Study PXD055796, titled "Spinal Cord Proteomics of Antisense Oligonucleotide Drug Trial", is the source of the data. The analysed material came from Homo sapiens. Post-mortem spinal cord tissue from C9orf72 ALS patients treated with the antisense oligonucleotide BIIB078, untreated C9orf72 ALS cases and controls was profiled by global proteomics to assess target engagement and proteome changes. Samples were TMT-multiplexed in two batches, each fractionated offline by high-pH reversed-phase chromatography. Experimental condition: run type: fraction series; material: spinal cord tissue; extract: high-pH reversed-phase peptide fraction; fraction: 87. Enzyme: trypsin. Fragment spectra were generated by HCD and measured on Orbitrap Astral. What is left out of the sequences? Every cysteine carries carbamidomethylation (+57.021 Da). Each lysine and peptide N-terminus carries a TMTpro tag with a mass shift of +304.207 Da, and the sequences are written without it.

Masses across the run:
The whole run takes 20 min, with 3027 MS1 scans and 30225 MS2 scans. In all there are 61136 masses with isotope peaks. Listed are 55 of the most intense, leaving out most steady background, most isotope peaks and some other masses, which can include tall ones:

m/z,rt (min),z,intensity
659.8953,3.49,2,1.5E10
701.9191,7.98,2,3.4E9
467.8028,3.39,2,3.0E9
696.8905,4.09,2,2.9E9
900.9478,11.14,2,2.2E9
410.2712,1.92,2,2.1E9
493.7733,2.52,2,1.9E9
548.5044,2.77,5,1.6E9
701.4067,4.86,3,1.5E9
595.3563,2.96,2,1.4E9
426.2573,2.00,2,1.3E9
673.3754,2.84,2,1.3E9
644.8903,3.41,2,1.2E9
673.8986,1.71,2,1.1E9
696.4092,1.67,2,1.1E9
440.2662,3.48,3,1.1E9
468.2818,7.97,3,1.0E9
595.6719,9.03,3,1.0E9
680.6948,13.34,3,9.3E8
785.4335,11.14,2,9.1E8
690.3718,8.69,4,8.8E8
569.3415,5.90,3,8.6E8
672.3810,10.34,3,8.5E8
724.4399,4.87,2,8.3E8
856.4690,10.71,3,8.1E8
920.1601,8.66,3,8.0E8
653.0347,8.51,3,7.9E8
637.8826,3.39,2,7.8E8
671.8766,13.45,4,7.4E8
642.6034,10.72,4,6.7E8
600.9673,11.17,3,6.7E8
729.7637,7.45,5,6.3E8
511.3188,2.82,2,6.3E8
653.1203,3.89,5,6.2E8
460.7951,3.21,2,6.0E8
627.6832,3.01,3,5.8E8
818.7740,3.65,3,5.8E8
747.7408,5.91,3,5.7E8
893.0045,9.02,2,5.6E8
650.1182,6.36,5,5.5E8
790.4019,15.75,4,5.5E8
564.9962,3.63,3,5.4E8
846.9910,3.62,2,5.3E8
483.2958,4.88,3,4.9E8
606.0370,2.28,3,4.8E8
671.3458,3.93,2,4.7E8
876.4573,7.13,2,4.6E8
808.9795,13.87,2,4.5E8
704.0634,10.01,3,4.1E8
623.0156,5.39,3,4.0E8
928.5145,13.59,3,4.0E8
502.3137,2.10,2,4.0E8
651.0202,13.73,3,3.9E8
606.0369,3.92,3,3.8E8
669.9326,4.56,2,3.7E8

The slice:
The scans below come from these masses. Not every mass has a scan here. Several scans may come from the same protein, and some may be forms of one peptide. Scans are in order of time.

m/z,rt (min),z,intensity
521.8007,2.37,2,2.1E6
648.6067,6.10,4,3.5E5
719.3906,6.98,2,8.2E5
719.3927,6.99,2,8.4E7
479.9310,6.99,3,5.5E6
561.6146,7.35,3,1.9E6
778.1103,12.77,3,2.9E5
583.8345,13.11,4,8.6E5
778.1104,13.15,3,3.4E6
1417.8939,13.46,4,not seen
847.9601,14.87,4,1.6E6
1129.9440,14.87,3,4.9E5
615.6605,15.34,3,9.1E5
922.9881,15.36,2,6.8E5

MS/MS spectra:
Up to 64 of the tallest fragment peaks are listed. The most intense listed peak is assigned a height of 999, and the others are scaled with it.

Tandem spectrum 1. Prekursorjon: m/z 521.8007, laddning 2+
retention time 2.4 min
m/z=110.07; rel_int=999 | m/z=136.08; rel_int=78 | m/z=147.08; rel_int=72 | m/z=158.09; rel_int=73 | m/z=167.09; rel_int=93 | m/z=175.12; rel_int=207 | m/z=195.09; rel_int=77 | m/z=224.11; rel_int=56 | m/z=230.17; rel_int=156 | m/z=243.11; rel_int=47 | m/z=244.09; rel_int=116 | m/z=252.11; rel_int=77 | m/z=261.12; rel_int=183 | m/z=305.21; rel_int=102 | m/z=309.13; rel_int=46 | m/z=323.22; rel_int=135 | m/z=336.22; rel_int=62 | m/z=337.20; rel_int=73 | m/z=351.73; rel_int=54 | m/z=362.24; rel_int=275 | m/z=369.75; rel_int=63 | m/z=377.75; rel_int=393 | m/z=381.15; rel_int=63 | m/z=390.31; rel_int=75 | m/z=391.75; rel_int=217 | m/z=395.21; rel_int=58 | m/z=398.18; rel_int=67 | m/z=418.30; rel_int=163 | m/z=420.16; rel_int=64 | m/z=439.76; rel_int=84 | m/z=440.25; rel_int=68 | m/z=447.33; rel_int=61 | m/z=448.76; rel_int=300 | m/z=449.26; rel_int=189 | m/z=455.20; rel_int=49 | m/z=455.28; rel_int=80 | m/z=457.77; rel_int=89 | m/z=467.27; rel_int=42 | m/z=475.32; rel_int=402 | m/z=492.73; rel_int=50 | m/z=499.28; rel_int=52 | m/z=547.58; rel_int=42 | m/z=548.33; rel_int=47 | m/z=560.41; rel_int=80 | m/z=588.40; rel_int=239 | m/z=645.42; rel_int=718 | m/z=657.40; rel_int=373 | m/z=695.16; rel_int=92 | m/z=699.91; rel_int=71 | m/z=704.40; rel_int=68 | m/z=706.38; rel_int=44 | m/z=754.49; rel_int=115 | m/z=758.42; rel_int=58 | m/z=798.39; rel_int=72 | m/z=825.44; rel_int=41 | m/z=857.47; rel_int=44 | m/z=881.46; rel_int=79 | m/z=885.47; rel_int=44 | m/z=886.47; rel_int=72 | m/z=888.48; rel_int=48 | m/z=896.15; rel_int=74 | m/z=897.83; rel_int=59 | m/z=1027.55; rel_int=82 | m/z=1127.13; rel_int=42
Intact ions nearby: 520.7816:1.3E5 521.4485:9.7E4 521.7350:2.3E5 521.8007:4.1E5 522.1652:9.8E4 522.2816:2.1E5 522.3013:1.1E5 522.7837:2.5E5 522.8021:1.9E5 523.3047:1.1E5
Interpretation: LGLGHNQ
Conf.: very strong, 98%
Other contenders: none found
Ion assignments:
* 147.08 = y1+
* 261.12 = y2+
* 398.18 = y3+
* 455.20 = y4+
* 418.30 = b1+
* 475.32 = b2+
* 588.40 = b3+
* 645.42 = b4+
* 391.75 = b5++
* 448.76 = b6++
* 243.11 = y2-H2O+
* 244.09 = y2-NH3+
* 381.15 = y3-NH3+
* 439.76 = b6-H2O++
* 440.25 = b6-NH3++
* 390.31 = a1+
* 447.33 = a2+
* 560.41 = a3+
* 167.09 = int(GH-CO)
* 195.09 = int(GH)
* 224.11 = int(HN-CO)
* 252.11 = int(HN)
* 309.13 = int(GHN)
* 110.07 = H immonium
* 305.21 = cleaved tag

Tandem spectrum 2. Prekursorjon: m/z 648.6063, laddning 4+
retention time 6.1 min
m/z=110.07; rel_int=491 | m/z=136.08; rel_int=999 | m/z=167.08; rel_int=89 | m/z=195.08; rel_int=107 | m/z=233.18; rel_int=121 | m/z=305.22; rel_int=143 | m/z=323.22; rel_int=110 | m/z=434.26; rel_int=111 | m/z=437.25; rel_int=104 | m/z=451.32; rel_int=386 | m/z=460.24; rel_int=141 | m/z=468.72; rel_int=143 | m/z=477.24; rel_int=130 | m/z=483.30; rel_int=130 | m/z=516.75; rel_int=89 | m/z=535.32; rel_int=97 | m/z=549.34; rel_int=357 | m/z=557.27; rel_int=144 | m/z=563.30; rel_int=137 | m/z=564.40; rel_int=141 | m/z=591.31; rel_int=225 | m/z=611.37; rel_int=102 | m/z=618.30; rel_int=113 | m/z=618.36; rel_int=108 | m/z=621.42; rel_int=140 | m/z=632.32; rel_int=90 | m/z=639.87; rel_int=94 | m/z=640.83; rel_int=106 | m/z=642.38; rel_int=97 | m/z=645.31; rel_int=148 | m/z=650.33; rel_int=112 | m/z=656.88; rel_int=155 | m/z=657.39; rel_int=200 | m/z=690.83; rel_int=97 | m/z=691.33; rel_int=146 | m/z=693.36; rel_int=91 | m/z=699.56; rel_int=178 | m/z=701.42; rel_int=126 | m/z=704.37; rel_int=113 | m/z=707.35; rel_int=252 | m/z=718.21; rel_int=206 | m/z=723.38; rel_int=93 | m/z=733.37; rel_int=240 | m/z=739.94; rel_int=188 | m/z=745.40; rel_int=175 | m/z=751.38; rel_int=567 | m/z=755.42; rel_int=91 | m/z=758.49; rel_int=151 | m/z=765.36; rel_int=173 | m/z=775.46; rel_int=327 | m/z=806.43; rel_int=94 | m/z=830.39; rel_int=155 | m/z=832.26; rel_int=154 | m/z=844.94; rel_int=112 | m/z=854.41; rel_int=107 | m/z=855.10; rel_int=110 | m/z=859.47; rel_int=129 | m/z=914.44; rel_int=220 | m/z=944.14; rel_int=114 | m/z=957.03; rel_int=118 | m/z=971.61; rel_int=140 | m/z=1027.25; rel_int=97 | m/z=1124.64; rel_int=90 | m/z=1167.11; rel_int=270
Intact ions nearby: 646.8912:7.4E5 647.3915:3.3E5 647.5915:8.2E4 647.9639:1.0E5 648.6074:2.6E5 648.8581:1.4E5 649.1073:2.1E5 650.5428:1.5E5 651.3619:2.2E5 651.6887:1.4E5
Interpretation: EESTYQAASVLHNVHGLK
Conf.: very strong, 99%
Other contenders: none found
Ion assignments:
* 451.32 = y1+
* 564.40 = y2+
* 621.42 = y3+
* 758.49 = y4+
* 611.37 = y8++
* 739.94 = y11++
* 775.46 = y12++
* 434.26 = b1+
* 563.30 = b2+
* 650.33 = b3+
* 751.38 = b4+
* 914.44 = b5+
* 632.32 = b3-H2O+
* 733.37 = b4-H2O+
* 723.38 = a4+
* 437.25 = int(SVLH)
* 110.07 = H immonium
* 136.08 = Y immonium
* 305.22 = cleaved tag

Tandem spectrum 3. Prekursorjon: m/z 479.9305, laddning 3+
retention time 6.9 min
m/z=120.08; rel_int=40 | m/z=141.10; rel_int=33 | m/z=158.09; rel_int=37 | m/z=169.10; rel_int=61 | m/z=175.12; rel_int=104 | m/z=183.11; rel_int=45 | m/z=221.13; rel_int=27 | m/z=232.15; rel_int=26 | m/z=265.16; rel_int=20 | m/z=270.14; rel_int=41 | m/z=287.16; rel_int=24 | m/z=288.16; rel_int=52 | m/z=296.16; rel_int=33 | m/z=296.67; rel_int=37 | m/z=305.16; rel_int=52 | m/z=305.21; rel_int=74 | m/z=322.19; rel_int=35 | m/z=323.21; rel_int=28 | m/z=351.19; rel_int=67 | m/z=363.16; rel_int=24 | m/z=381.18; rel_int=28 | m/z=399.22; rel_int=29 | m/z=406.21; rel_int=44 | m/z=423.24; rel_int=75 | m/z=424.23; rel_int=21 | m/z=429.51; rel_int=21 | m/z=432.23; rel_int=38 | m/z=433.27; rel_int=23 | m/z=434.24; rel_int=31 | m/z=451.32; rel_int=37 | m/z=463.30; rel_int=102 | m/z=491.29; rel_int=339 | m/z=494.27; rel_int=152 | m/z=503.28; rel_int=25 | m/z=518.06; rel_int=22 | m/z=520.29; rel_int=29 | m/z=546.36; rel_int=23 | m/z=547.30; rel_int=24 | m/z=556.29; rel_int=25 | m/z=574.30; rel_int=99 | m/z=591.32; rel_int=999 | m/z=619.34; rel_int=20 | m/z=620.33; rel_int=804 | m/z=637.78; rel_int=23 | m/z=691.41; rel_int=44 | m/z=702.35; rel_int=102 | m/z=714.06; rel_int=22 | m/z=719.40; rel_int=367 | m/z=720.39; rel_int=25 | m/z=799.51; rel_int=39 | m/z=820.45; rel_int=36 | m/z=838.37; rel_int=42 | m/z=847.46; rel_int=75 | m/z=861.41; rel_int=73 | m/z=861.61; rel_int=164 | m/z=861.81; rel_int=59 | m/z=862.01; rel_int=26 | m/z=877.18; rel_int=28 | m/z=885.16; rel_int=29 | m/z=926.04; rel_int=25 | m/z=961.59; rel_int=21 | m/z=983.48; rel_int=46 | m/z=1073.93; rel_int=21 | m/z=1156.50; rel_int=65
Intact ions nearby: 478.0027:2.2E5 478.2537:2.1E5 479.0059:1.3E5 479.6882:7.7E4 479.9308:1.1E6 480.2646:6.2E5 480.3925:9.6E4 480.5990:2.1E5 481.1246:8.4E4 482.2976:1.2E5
Interpretation: WEVQPATFR
Conf.: very strong, 99%
Other contenders: none found
Ion assignments:
* 175.12 = y1+
* 322.19 = y2+
* 423.24 = y3+
* 494.27 = y4+
* 591.32 = y5+
* 296.16 = y5++
* 491.29 = b1+
* 620.33 = b2+
* 719.40 = b3+
* 847.46 = b4+
* 158.09 = y1-NH3+
* 305.16 = y2-NH3+
* 406.21 = y3-NH3+
* 574.30 = y5-NH3+
* 287.16 = y5-H2O++
* 702.35 = y6-NH3+
* 351.19 = y6-H2O++
* 463.30 = a1+
* 691.41 = a3+
* 141.10 = int(PA-CO)
* 169.10 = int(PA)
* 270.14 = int(PAT)
* 120.08 = F immonium
* 305.21 = cleaved tag

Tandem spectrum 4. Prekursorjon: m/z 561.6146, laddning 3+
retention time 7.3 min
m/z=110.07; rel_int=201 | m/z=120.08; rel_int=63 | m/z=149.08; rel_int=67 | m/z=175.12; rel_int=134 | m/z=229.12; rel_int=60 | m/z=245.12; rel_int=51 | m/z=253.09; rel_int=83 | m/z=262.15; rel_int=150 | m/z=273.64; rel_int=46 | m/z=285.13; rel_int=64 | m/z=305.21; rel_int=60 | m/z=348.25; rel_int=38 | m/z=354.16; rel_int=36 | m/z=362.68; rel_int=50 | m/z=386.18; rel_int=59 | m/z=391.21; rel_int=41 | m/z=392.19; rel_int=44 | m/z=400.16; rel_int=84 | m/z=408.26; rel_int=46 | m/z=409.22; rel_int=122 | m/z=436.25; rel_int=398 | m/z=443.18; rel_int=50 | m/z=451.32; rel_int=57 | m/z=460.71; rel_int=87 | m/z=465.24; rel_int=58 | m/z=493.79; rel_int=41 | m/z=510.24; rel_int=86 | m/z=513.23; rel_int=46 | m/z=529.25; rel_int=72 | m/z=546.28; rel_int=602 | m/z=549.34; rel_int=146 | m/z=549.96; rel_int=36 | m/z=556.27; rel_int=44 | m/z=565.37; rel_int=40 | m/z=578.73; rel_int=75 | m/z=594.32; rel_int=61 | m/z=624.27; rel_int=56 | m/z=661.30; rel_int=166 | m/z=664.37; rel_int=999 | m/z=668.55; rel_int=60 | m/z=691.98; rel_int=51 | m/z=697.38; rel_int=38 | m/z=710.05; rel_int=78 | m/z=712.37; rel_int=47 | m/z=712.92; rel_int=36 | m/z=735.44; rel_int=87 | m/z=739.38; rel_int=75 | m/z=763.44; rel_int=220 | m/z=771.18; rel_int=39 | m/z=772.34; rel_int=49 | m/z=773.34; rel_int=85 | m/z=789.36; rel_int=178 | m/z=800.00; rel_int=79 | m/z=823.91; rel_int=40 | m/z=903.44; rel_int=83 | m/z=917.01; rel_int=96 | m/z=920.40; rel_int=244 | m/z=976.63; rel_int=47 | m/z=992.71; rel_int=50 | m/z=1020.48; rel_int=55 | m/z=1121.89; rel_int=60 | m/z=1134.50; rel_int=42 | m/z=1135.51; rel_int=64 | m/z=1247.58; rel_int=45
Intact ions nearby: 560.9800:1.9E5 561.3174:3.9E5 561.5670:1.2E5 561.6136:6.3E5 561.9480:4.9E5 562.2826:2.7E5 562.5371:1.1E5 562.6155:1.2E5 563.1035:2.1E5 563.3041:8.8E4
Interpretation: MLDVMQDHFSR
Conf.: very strong, 99%
Other contenders: none found
Ion assignments:
* 175.12 = y1+
* 262.15 = y2+
* 409.22 = y3+
* 546.28 = y4+
* 273.64 = y4++
* 661.30 = y5+
* 789.36 = y6+
* 920.40 = y7+
* 460.71 = y7++
* 510.24 = y8++
* 1134.50 = y9+
* 1247.58 = y10+
* 436.25 = b1+
* 549.34 = b2+
* 664.37 = b3+
* 763.44 = b4+
* 245.12 = y2-NH3+
* 391.21 = y3-H2O+
* 392.19 = y3-NH3+
* 529.25 = y4-NH3+
* 772.34 = y6-NH3+
* 386.18 = y6-H2O++
* 408.26 = a1+
* 735.44 = a4+
* 229.12 = int(LD)
* 253.09 = int(DH)
* 285.13 = int(HF)
* 400.16 = int(DHF)
* 110.07 = H immonium
* 120.08 = F immonium
* 305.21 = cleaved tag

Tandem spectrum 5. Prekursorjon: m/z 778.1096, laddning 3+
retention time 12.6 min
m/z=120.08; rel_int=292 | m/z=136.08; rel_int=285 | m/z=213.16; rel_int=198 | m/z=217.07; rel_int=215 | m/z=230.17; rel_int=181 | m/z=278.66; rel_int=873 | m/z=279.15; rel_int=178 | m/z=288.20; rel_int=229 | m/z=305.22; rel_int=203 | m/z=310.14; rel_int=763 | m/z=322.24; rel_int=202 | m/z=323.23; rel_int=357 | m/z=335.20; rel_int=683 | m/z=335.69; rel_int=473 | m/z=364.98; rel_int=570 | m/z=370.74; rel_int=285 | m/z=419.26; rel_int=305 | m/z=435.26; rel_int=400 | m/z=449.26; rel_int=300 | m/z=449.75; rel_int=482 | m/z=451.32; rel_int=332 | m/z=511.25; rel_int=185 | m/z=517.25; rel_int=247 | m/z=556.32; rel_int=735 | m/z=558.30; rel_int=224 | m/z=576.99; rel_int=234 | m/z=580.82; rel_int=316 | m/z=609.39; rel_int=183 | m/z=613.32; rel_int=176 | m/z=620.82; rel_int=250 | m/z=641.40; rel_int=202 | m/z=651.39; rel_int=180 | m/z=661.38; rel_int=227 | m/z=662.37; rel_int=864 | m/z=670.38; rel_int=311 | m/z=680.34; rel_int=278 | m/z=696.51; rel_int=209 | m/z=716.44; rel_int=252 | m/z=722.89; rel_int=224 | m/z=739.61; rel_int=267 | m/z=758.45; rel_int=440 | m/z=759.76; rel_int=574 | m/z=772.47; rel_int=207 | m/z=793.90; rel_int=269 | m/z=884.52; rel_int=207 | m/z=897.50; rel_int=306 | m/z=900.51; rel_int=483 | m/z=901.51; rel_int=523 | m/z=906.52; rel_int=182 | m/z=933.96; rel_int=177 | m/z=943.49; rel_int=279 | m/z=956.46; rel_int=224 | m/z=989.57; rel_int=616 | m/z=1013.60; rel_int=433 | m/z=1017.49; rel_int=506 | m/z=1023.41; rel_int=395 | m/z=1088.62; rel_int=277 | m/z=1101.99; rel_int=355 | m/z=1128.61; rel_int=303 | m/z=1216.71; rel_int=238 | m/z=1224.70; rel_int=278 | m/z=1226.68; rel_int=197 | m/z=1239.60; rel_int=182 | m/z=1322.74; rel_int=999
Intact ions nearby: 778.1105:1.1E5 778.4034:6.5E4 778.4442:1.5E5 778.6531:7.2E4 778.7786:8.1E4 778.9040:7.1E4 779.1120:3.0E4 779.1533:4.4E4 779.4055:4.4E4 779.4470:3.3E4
Interpretation: no confident match

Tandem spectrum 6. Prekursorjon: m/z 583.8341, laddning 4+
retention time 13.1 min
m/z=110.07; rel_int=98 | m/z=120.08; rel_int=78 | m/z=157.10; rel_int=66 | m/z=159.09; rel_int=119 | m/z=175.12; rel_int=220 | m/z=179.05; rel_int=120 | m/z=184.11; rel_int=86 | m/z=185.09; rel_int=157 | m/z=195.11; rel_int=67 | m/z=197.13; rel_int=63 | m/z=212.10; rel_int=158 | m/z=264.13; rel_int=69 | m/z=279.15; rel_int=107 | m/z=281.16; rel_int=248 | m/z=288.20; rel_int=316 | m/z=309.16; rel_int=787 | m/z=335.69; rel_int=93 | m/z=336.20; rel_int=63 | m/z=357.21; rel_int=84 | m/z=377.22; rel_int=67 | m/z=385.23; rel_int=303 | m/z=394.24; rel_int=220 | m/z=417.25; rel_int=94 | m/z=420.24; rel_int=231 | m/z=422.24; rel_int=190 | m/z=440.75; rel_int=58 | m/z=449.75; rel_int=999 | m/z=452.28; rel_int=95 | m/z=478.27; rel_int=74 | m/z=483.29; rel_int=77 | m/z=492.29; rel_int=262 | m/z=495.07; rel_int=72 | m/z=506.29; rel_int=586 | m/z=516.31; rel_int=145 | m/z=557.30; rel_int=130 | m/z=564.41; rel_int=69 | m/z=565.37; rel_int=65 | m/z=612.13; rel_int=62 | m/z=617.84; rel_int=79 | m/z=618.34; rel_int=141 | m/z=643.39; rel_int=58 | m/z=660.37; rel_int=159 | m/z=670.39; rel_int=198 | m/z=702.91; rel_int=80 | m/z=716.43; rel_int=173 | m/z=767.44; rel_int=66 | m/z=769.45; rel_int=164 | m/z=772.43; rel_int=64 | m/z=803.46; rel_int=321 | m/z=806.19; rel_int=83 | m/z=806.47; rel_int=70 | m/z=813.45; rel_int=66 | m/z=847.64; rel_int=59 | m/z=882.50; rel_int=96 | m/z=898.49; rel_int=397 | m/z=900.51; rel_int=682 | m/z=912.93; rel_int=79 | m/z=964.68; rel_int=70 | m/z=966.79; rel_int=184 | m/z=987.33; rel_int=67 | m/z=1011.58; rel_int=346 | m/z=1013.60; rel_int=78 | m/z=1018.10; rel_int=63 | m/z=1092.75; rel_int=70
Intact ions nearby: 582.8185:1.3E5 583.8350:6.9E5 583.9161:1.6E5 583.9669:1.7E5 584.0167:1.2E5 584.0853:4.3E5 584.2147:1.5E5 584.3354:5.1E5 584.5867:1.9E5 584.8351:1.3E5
Interpretation: N(+0.98)HLVEIPPNLPSSLVELR
Conf.: very strong, 99%
Other contenders: none found
Ion assignments:
* 175.12 = y1+
* 288.20 = y2+
* 417.25 = y3+
* 516.31 = y4+
* 716.43 = y6+
* 803.46 = y7+
* 900.51 = y8+
* 1013.60 = y9+
* 420.24 = b1+
* 557.30 = b2+
* 279.15 = b2++
* 670.39 = b3+
* 335.69 = b3++
* 769.45 = b4+
* 385.23 = b4++
* 898.49 = b5+
* 449.75 = b5++
* 1011.58 = b6+
* 506.29 = b6++
* 660.37 = b9++
* 882.50 = y8-H2O+
* 440.75 = b5-H2O++
* 157.10 = int(PS-CO)
* 184.11 = int(PN-CO)
* 185.09 = int(PS)
* 195.11 = int(PP)
* 212.10 = int(PN)
* 309.16 = int(PPN)
* 422.24 = int(IPPN)
* 110.07 = H immonium

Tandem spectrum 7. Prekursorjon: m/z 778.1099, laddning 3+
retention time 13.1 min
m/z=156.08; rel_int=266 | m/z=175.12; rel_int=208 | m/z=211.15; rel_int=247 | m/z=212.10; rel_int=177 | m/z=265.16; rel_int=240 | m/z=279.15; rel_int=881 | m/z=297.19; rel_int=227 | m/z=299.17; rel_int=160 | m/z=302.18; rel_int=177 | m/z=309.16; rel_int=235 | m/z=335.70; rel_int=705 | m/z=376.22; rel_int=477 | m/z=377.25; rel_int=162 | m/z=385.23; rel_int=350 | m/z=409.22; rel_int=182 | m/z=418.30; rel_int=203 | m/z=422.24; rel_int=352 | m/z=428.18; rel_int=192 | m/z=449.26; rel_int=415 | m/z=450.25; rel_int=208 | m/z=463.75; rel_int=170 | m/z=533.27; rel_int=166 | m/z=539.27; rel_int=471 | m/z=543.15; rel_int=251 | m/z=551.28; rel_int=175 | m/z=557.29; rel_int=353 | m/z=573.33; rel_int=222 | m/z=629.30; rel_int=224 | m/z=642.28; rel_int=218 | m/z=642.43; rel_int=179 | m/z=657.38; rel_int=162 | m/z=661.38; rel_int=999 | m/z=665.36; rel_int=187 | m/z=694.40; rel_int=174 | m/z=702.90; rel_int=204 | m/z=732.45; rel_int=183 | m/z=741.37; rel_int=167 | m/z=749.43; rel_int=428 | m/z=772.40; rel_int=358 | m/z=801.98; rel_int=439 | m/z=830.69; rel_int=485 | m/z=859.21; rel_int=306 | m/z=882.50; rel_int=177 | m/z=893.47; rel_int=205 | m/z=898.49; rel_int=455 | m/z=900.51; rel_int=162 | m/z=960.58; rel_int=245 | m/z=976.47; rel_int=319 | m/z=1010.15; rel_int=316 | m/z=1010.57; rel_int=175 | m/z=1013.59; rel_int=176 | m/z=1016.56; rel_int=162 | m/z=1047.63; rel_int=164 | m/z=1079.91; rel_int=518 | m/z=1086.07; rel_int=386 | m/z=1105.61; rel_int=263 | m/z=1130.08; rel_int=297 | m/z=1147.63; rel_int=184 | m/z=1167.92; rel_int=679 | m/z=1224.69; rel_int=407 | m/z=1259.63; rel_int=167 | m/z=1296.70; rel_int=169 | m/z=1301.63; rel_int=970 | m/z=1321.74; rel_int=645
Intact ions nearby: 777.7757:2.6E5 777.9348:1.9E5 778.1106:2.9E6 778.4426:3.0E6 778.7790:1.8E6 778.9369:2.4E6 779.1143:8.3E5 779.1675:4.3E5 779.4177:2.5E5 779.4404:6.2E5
The same neutral mass as scan 6, at another charge and at about the same time. Recurring here: that scan's b2+, b2++, b3++, b4++, b5+, y1+, y8+ and y9+.
Interpretation: N(+0.98)HLVEIPPNLPSSLVELR
Conf.: very strong, 98%
Other contenders: none found
Ion assignments:
* 175.12 = y1+
* 900.51 = y8+
* 1013.59 = y9+
* 1224.69 = y11+
* 1321.74 = y12+
* 661.38 = y12++
* 557.29 = b2+
* 279.15 = b2++
* 335.70 = b3++
* 385.23 = b4++
* 898.49 = b5+
* 882.50 = y8-H2O+
* 376.22 = b4-H2O++
* 422.24 = int(IPPN)

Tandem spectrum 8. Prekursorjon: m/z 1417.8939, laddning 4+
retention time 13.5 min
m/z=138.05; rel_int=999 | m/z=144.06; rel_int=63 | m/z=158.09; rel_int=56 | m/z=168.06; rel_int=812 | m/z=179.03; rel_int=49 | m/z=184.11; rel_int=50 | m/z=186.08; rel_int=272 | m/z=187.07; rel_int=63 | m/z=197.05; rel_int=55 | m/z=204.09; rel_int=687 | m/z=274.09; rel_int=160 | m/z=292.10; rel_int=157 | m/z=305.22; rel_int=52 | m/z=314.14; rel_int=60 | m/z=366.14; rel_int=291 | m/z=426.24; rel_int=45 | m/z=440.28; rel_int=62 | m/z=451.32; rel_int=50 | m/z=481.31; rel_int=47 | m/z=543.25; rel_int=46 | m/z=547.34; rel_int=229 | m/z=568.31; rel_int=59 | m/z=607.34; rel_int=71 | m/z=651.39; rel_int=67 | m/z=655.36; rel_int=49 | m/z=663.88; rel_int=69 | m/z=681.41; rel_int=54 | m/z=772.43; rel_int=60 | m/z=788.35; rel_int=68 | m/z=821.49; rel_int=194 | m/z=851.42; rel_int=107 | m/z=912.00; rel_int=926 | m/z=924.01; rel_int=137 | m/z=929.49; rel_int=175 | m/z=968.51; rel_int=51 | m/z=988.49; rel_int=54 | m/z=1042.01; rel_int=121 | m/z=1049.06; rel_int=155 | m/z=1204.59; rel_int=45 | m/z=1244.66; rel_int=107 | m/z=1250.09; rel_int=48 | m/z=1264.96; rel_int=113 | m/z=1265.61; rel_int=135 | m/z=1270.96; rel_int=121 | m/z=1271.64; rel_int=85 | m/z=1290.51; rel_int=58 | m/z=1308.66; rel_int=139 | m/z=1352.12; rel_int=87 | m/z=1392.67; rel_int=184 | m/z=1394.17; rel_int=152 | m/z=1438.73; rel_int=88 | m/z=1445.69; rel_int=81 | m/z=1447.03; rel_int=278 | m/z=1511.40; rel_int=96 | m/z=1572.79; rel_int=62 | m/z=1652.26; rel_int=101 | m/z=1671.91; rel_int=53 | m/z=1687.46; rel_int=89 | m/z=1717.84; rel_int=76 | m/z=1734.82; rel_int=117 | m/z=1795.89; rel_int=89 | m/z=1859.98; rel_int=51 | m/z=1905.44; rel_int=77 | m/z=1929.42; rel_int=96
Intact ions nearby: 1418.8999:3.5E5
Interpretation: ELPGVCNETMMALWEECKPCLK, glycosylated (about 2061 Da of glycan, composition uncertain)
Conf.: strong, 90%
Other contenders: none found
Ion assignments:
* 451.32 = y1+
* 821.49 = y4+
* 1671.91 = y8+
* 929.49 = y9++
* 547.34 = b2+
* 1394.17 = b18++
* 1445.69 = y18-NH3++
* 138.05 = oxonium HexNAc fragment
* 144.06 = oxonium HexNAc fragment
* 168.06 = oxonium HexNAc-2H2O
* 186.08 = oxonium HexNAc-H2O
* 204.09 = oxonium HexNAc
* 366.14 = oxonium HexHexNAc
* 1270.96 = Y1+++
* 1392.67 = Y3+++
* 851.42 = int(EECK)

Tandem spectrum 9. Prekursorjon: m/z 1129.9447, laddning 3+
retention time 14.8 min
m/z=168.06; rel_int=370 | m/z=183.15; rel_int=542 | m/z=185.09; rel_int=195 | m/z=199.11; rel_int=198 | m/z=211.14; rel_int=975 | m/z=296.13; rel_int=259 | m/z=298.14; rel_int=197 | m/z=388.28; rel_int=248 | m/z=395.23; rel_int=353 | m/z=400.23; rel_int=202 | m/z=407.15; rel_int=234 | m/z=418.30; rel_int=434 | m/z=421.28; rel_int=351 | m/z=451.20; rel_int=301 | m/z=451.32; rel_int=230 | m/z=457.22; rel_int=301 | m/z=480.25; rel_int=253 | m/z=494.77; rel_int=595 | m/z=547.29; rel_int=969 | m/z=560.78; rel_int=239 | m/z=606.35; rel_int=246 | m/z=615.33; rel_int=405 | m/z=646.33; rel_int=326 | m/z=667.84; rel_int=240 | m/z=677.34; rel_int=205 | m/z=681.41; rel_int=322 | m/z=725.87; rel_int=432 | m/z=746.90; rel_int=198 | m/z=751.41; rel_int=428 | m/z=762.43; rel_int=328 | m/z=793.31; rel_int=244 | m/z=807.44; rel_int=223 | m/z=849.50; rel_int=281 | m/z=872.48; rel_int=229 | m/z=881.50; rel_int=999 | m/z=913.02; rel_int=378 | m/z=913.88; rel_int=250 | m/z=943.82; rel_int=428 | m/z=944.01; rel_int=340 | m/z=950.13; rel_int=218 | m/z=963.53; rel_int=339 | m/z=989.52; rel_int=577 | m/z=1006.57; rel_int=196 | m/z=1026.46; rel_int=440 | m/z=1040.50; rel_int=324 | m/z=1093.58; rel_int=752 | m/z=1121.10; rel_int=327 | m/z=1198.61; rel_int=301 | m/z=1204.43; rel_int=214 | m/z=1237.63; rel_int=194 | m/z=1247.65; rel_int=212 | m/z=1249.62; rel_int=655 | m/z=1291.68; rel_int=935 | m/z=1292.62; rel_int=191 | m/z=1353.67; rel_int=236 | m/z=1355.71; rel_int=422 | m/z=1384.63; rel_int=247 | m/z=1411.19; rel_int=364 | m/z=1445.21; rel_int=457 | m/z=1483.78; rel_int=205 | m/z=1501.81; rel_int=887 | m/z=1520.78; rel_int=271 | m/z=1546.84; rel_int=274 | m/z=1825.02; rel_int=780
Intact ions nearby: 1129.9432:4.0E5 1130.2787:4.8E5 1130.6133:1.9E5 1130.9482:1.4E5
Interpretation: LTQDSR(+0.98)MESPIPILPLPTPDAETEK
Conf.: moderate, 75%
Other contenders: something else (very weak, 25%)
Ion assignments:
* 451.32 = y1+
* 681.41 = y3+
* 881.50 = y5+
* 1093.58 = y7+
* 547.29 = y7++
* 1291.68 = y9+
* 646.33 = y9++
* 1501.81 = y11+
* 751.41 = y11++
* 1825.02 = y14+
* 913.02 = y14++
* 418.30 = b1+
* 762.43 = b4+
* 1006.57 = b6+
* 1353.67 = b9+
* 677.34 = b9++
* 725.87 = b10++
* 944.01 = b14++
* 1483.78 = y11-H2O+
* 989.52 = b6-NH3+
* 494.77 = b6-H2O++
* 560.78 = b7-NH3++
* 1249.62 = b8-NH3+
* 183.15 = int(PI-CO)
* 185.09 = int(SP)
* 211.14 = int(PI)
* 395.23 = int(SPIP)

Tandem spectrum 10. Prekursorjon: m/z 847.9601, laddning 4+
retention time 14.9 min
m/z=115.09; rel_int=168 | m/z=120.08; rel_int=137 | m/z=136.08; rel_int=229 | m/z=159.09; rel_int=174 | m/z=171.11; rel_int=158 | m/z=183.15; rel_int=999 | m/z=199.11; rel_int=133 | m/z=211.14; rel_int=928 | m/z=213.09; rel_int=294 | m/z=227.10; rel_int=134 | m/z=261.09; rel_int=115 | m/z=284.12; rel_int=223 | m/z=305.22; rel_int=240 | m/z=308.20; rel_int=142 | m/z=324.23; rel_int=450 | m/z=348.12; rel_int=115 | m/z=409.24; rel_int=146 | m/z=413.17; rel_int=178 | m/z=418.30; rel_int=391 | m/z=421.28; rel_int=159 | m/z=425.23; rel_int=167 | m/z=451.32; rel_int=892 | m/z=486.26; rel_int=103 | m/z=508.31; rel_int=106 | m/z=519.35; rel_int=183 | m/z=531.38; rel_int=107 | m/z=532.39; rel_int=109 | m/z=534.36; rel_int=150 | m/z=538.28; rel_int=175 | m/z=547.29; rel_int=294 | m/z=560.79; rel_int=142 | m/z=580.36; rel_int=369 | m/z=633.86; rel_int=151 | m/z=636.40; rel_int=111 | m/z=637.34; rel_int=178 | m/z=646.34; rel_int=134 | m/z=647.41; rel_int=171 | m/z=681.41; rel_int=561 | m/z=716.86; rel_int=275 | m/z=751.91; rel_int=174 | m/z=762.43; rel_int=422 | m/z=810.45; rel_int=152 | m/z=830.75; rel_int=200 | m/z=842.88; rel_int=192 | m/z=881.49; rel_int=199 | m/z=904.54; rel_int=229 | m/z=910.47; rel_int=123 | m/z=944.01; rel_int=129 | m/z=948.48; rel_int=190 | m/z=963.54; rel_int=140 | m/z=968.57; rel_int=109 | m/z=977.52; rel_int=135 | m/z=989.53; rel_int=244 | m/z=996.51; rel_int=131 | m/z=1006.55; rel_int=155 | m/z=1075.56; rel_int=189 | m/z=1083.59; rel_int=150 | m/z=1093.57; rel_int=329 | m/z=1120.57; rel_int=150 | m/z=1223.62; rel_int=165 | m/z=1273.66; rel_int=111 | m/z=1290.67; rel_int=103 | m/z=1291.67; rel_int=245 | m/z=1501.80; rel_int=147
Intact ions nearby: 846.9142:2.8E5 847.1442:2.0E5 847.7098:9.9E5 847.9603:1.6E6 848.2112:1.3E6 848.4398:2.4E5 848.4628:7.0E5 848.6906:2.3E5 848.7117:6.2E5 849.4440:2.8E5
Interpretation: LTQ(+0.98)DSRMESPIPILPLPTPDAETEK picked at isotope +1
Conf.: moderate, 70%
Other contenders: LTQDSRMESPIPILPLPTPDAETEK picked at isotope +2 (very weak, 20%)
Ion assignments for the leading candidate:
* 451.32 = y1+
* 580.36 = y2+
* 681.41 = y3+
* 810.45 = y4+
* 881.49 = y5+
* 996.51 = y6+
* 1093.57 = y7+
* 547.29 = y7++
* 1291.67 = y9+
* 646.34 = y9++
* 1501.80 = y11+
* 418.30 = b1+
* 519.35 = b2+
* 1006.55 = b6+
* 944.01 = b14++
* 1075.56 = y7-H2O+
* 538.28 = y7-H2O++
* 1273.66 = y9-H2O+
* 637.34 = y9-H2O++
* 989.53 = b6-NH3+
* 1120.57 = b7-NH3+
* 560.79 = b7-NH3++
* 716.86 = b10-H2O++
* 171.11 = int(PT-CO)
* 183.15 = int(PI-CO)
* 199.11 = int(PT)
* 211.14 = int(PI)
* 213.09 = int(PD)
* 261.09 = int(ME)
* 284.12 = int(PDA)
* 308.20 = int(PIP)
* 324.23 = int(IPI)
* 348.12 = int(MES)
* 409.24 = int(PLPT)
* 413.17 = int(PDAE)
* 421.28 = int(PIPI)
* 534.36 = int(PIPIL)
* 305.22 = cleaved tag

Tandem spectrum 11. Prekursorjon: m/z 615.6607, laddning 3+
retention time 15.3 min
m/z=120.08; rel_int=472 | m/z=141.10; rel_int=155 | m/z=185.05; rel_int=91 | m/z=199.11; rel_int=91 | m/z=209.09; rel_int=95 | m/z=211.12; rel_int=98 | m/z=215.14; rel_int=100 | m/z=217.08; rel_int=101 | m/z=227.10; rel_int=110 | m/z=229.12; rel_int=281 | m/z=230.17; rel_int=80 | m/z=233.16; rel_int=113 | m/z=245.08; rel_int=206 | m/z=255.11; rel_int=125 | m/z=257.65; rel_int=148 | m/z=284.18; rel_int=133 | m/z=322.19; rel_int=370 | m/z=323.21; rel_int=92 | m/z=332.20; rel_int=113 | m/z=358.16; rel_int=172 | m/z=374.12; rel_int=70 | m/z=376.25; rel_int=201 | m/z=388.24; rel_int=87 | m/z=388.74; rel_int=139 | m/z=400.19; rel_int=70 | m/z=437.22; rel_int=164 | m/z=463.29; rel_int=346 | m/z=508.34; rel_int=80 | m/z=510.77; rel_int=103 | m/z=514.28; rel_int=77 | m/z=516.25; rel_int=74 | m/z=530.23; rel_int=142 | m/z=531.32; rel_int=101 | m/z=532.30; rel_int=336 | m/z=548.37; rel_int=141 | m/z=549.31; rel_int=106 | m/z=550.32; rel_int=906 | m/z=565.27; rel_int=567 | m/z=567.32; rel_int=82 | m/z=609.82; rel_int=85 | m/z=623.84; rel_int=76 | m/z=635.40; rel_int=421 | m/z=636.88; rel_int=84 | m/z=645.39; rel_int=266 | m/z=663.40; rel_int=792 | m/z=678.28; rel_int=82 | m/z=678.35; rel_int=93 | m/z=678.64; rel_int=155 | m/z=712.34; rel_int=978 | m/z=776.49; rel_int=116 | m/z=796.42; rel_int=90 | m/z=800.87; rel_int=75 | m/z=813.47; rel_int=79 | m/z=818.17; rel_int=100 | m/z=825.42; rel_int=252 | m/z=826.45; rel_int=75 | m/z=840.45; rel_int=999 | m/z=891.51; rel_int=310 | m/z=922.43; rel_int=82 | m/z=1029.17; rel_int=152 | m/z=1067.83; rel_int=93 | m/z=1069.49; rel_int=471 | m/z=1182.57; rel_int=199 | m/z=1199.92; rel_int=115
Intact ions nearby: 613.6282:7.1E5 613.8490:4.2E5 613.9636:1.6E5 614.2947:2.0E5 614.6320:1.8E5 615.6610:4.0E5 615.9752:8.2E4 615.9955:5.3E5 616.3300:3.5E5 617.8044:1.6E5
Interpretation: ASSIIDELFQDRF
Conf.: very strong, 99%
Other contenders: none found
Ion assignments:
* 322.19 = y2+
* 437.22 = y3+
* 565.27 = y4+
* 712.34 = y5+
* 825.42 = y6+
* 1069.49 = y8+
* 1182.57 = y9+
* 376.25 = b1+
* 463.29 = b2+
* 550.32 = b3+
* 663.40 = b4+
* 776.49 = b5+
* 891.51 = b6+
* 840.45 = b12++
* 532.30 = b3-H2O+
* 645.39 = b4-H2O+
* 635.40 = a4+
* 217.08 = int(DE-CO)
* 229.12 = int(ID)
* 245.08 = int(DE)
* 358.16 = int(IDE)
* 400.19 = int(QDR)
* 120.08 = F immonium

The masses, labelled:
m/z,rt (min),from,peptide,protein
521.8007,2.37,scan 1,LGLGHNQ,BGN
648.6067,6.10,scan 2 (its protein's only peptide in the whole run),EESTYQAASVLHNVHGLK,DPP10 (rests on one peptide)
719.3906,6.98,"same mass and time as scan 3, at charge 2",WEVQPATFR,BGN
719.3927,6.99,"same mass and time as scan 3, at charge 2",WEVQPATFR,BGN
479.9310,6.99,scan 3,WEVQPATFR,BGN
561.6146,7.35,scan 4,MLDVMQDHFSR,CLU
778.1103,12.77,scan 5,unassigned,-
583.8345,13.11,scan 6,N(+0.98)HLVEIPPNLPSSLVELR,BGN
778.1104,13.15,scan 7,N(+0.98)HLVEIPPNLPSSLVELR,BGN
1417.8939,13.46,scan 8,ELPGVCNETMMALWEECKPCLK carrying about 2061 Da of N-glycan of unsettled composition,CLU
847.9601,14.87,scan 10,LTQ(+0.98)DSRMESPIPILPLPTPDAETEK picked at isotope +1 (uncertain),SEPTIN5
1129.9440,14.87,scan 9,LTQDSR(+0.98)MESPIPILPLPTPDAETEK (uncertain),"SEPTIN5, if the peptide is right"
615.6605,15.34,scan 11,ASSIIDELFQDRF,CLU
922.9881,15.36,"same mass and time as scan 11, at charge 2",ASSIIDELFQDRF,CLU

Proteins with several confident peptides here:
- Scans 1, 3, 6 and 7: 3 peptides of Biglycan (BGN, P21810). These scans cover residues 148-165, 258-264 and 345-353 of its 368 residues.
- Scans 4, 8 and 11: 3 peptides of Clusterin (CLU, P10909). These scans cover residues 97-118 and 172-195 of its 449 residues.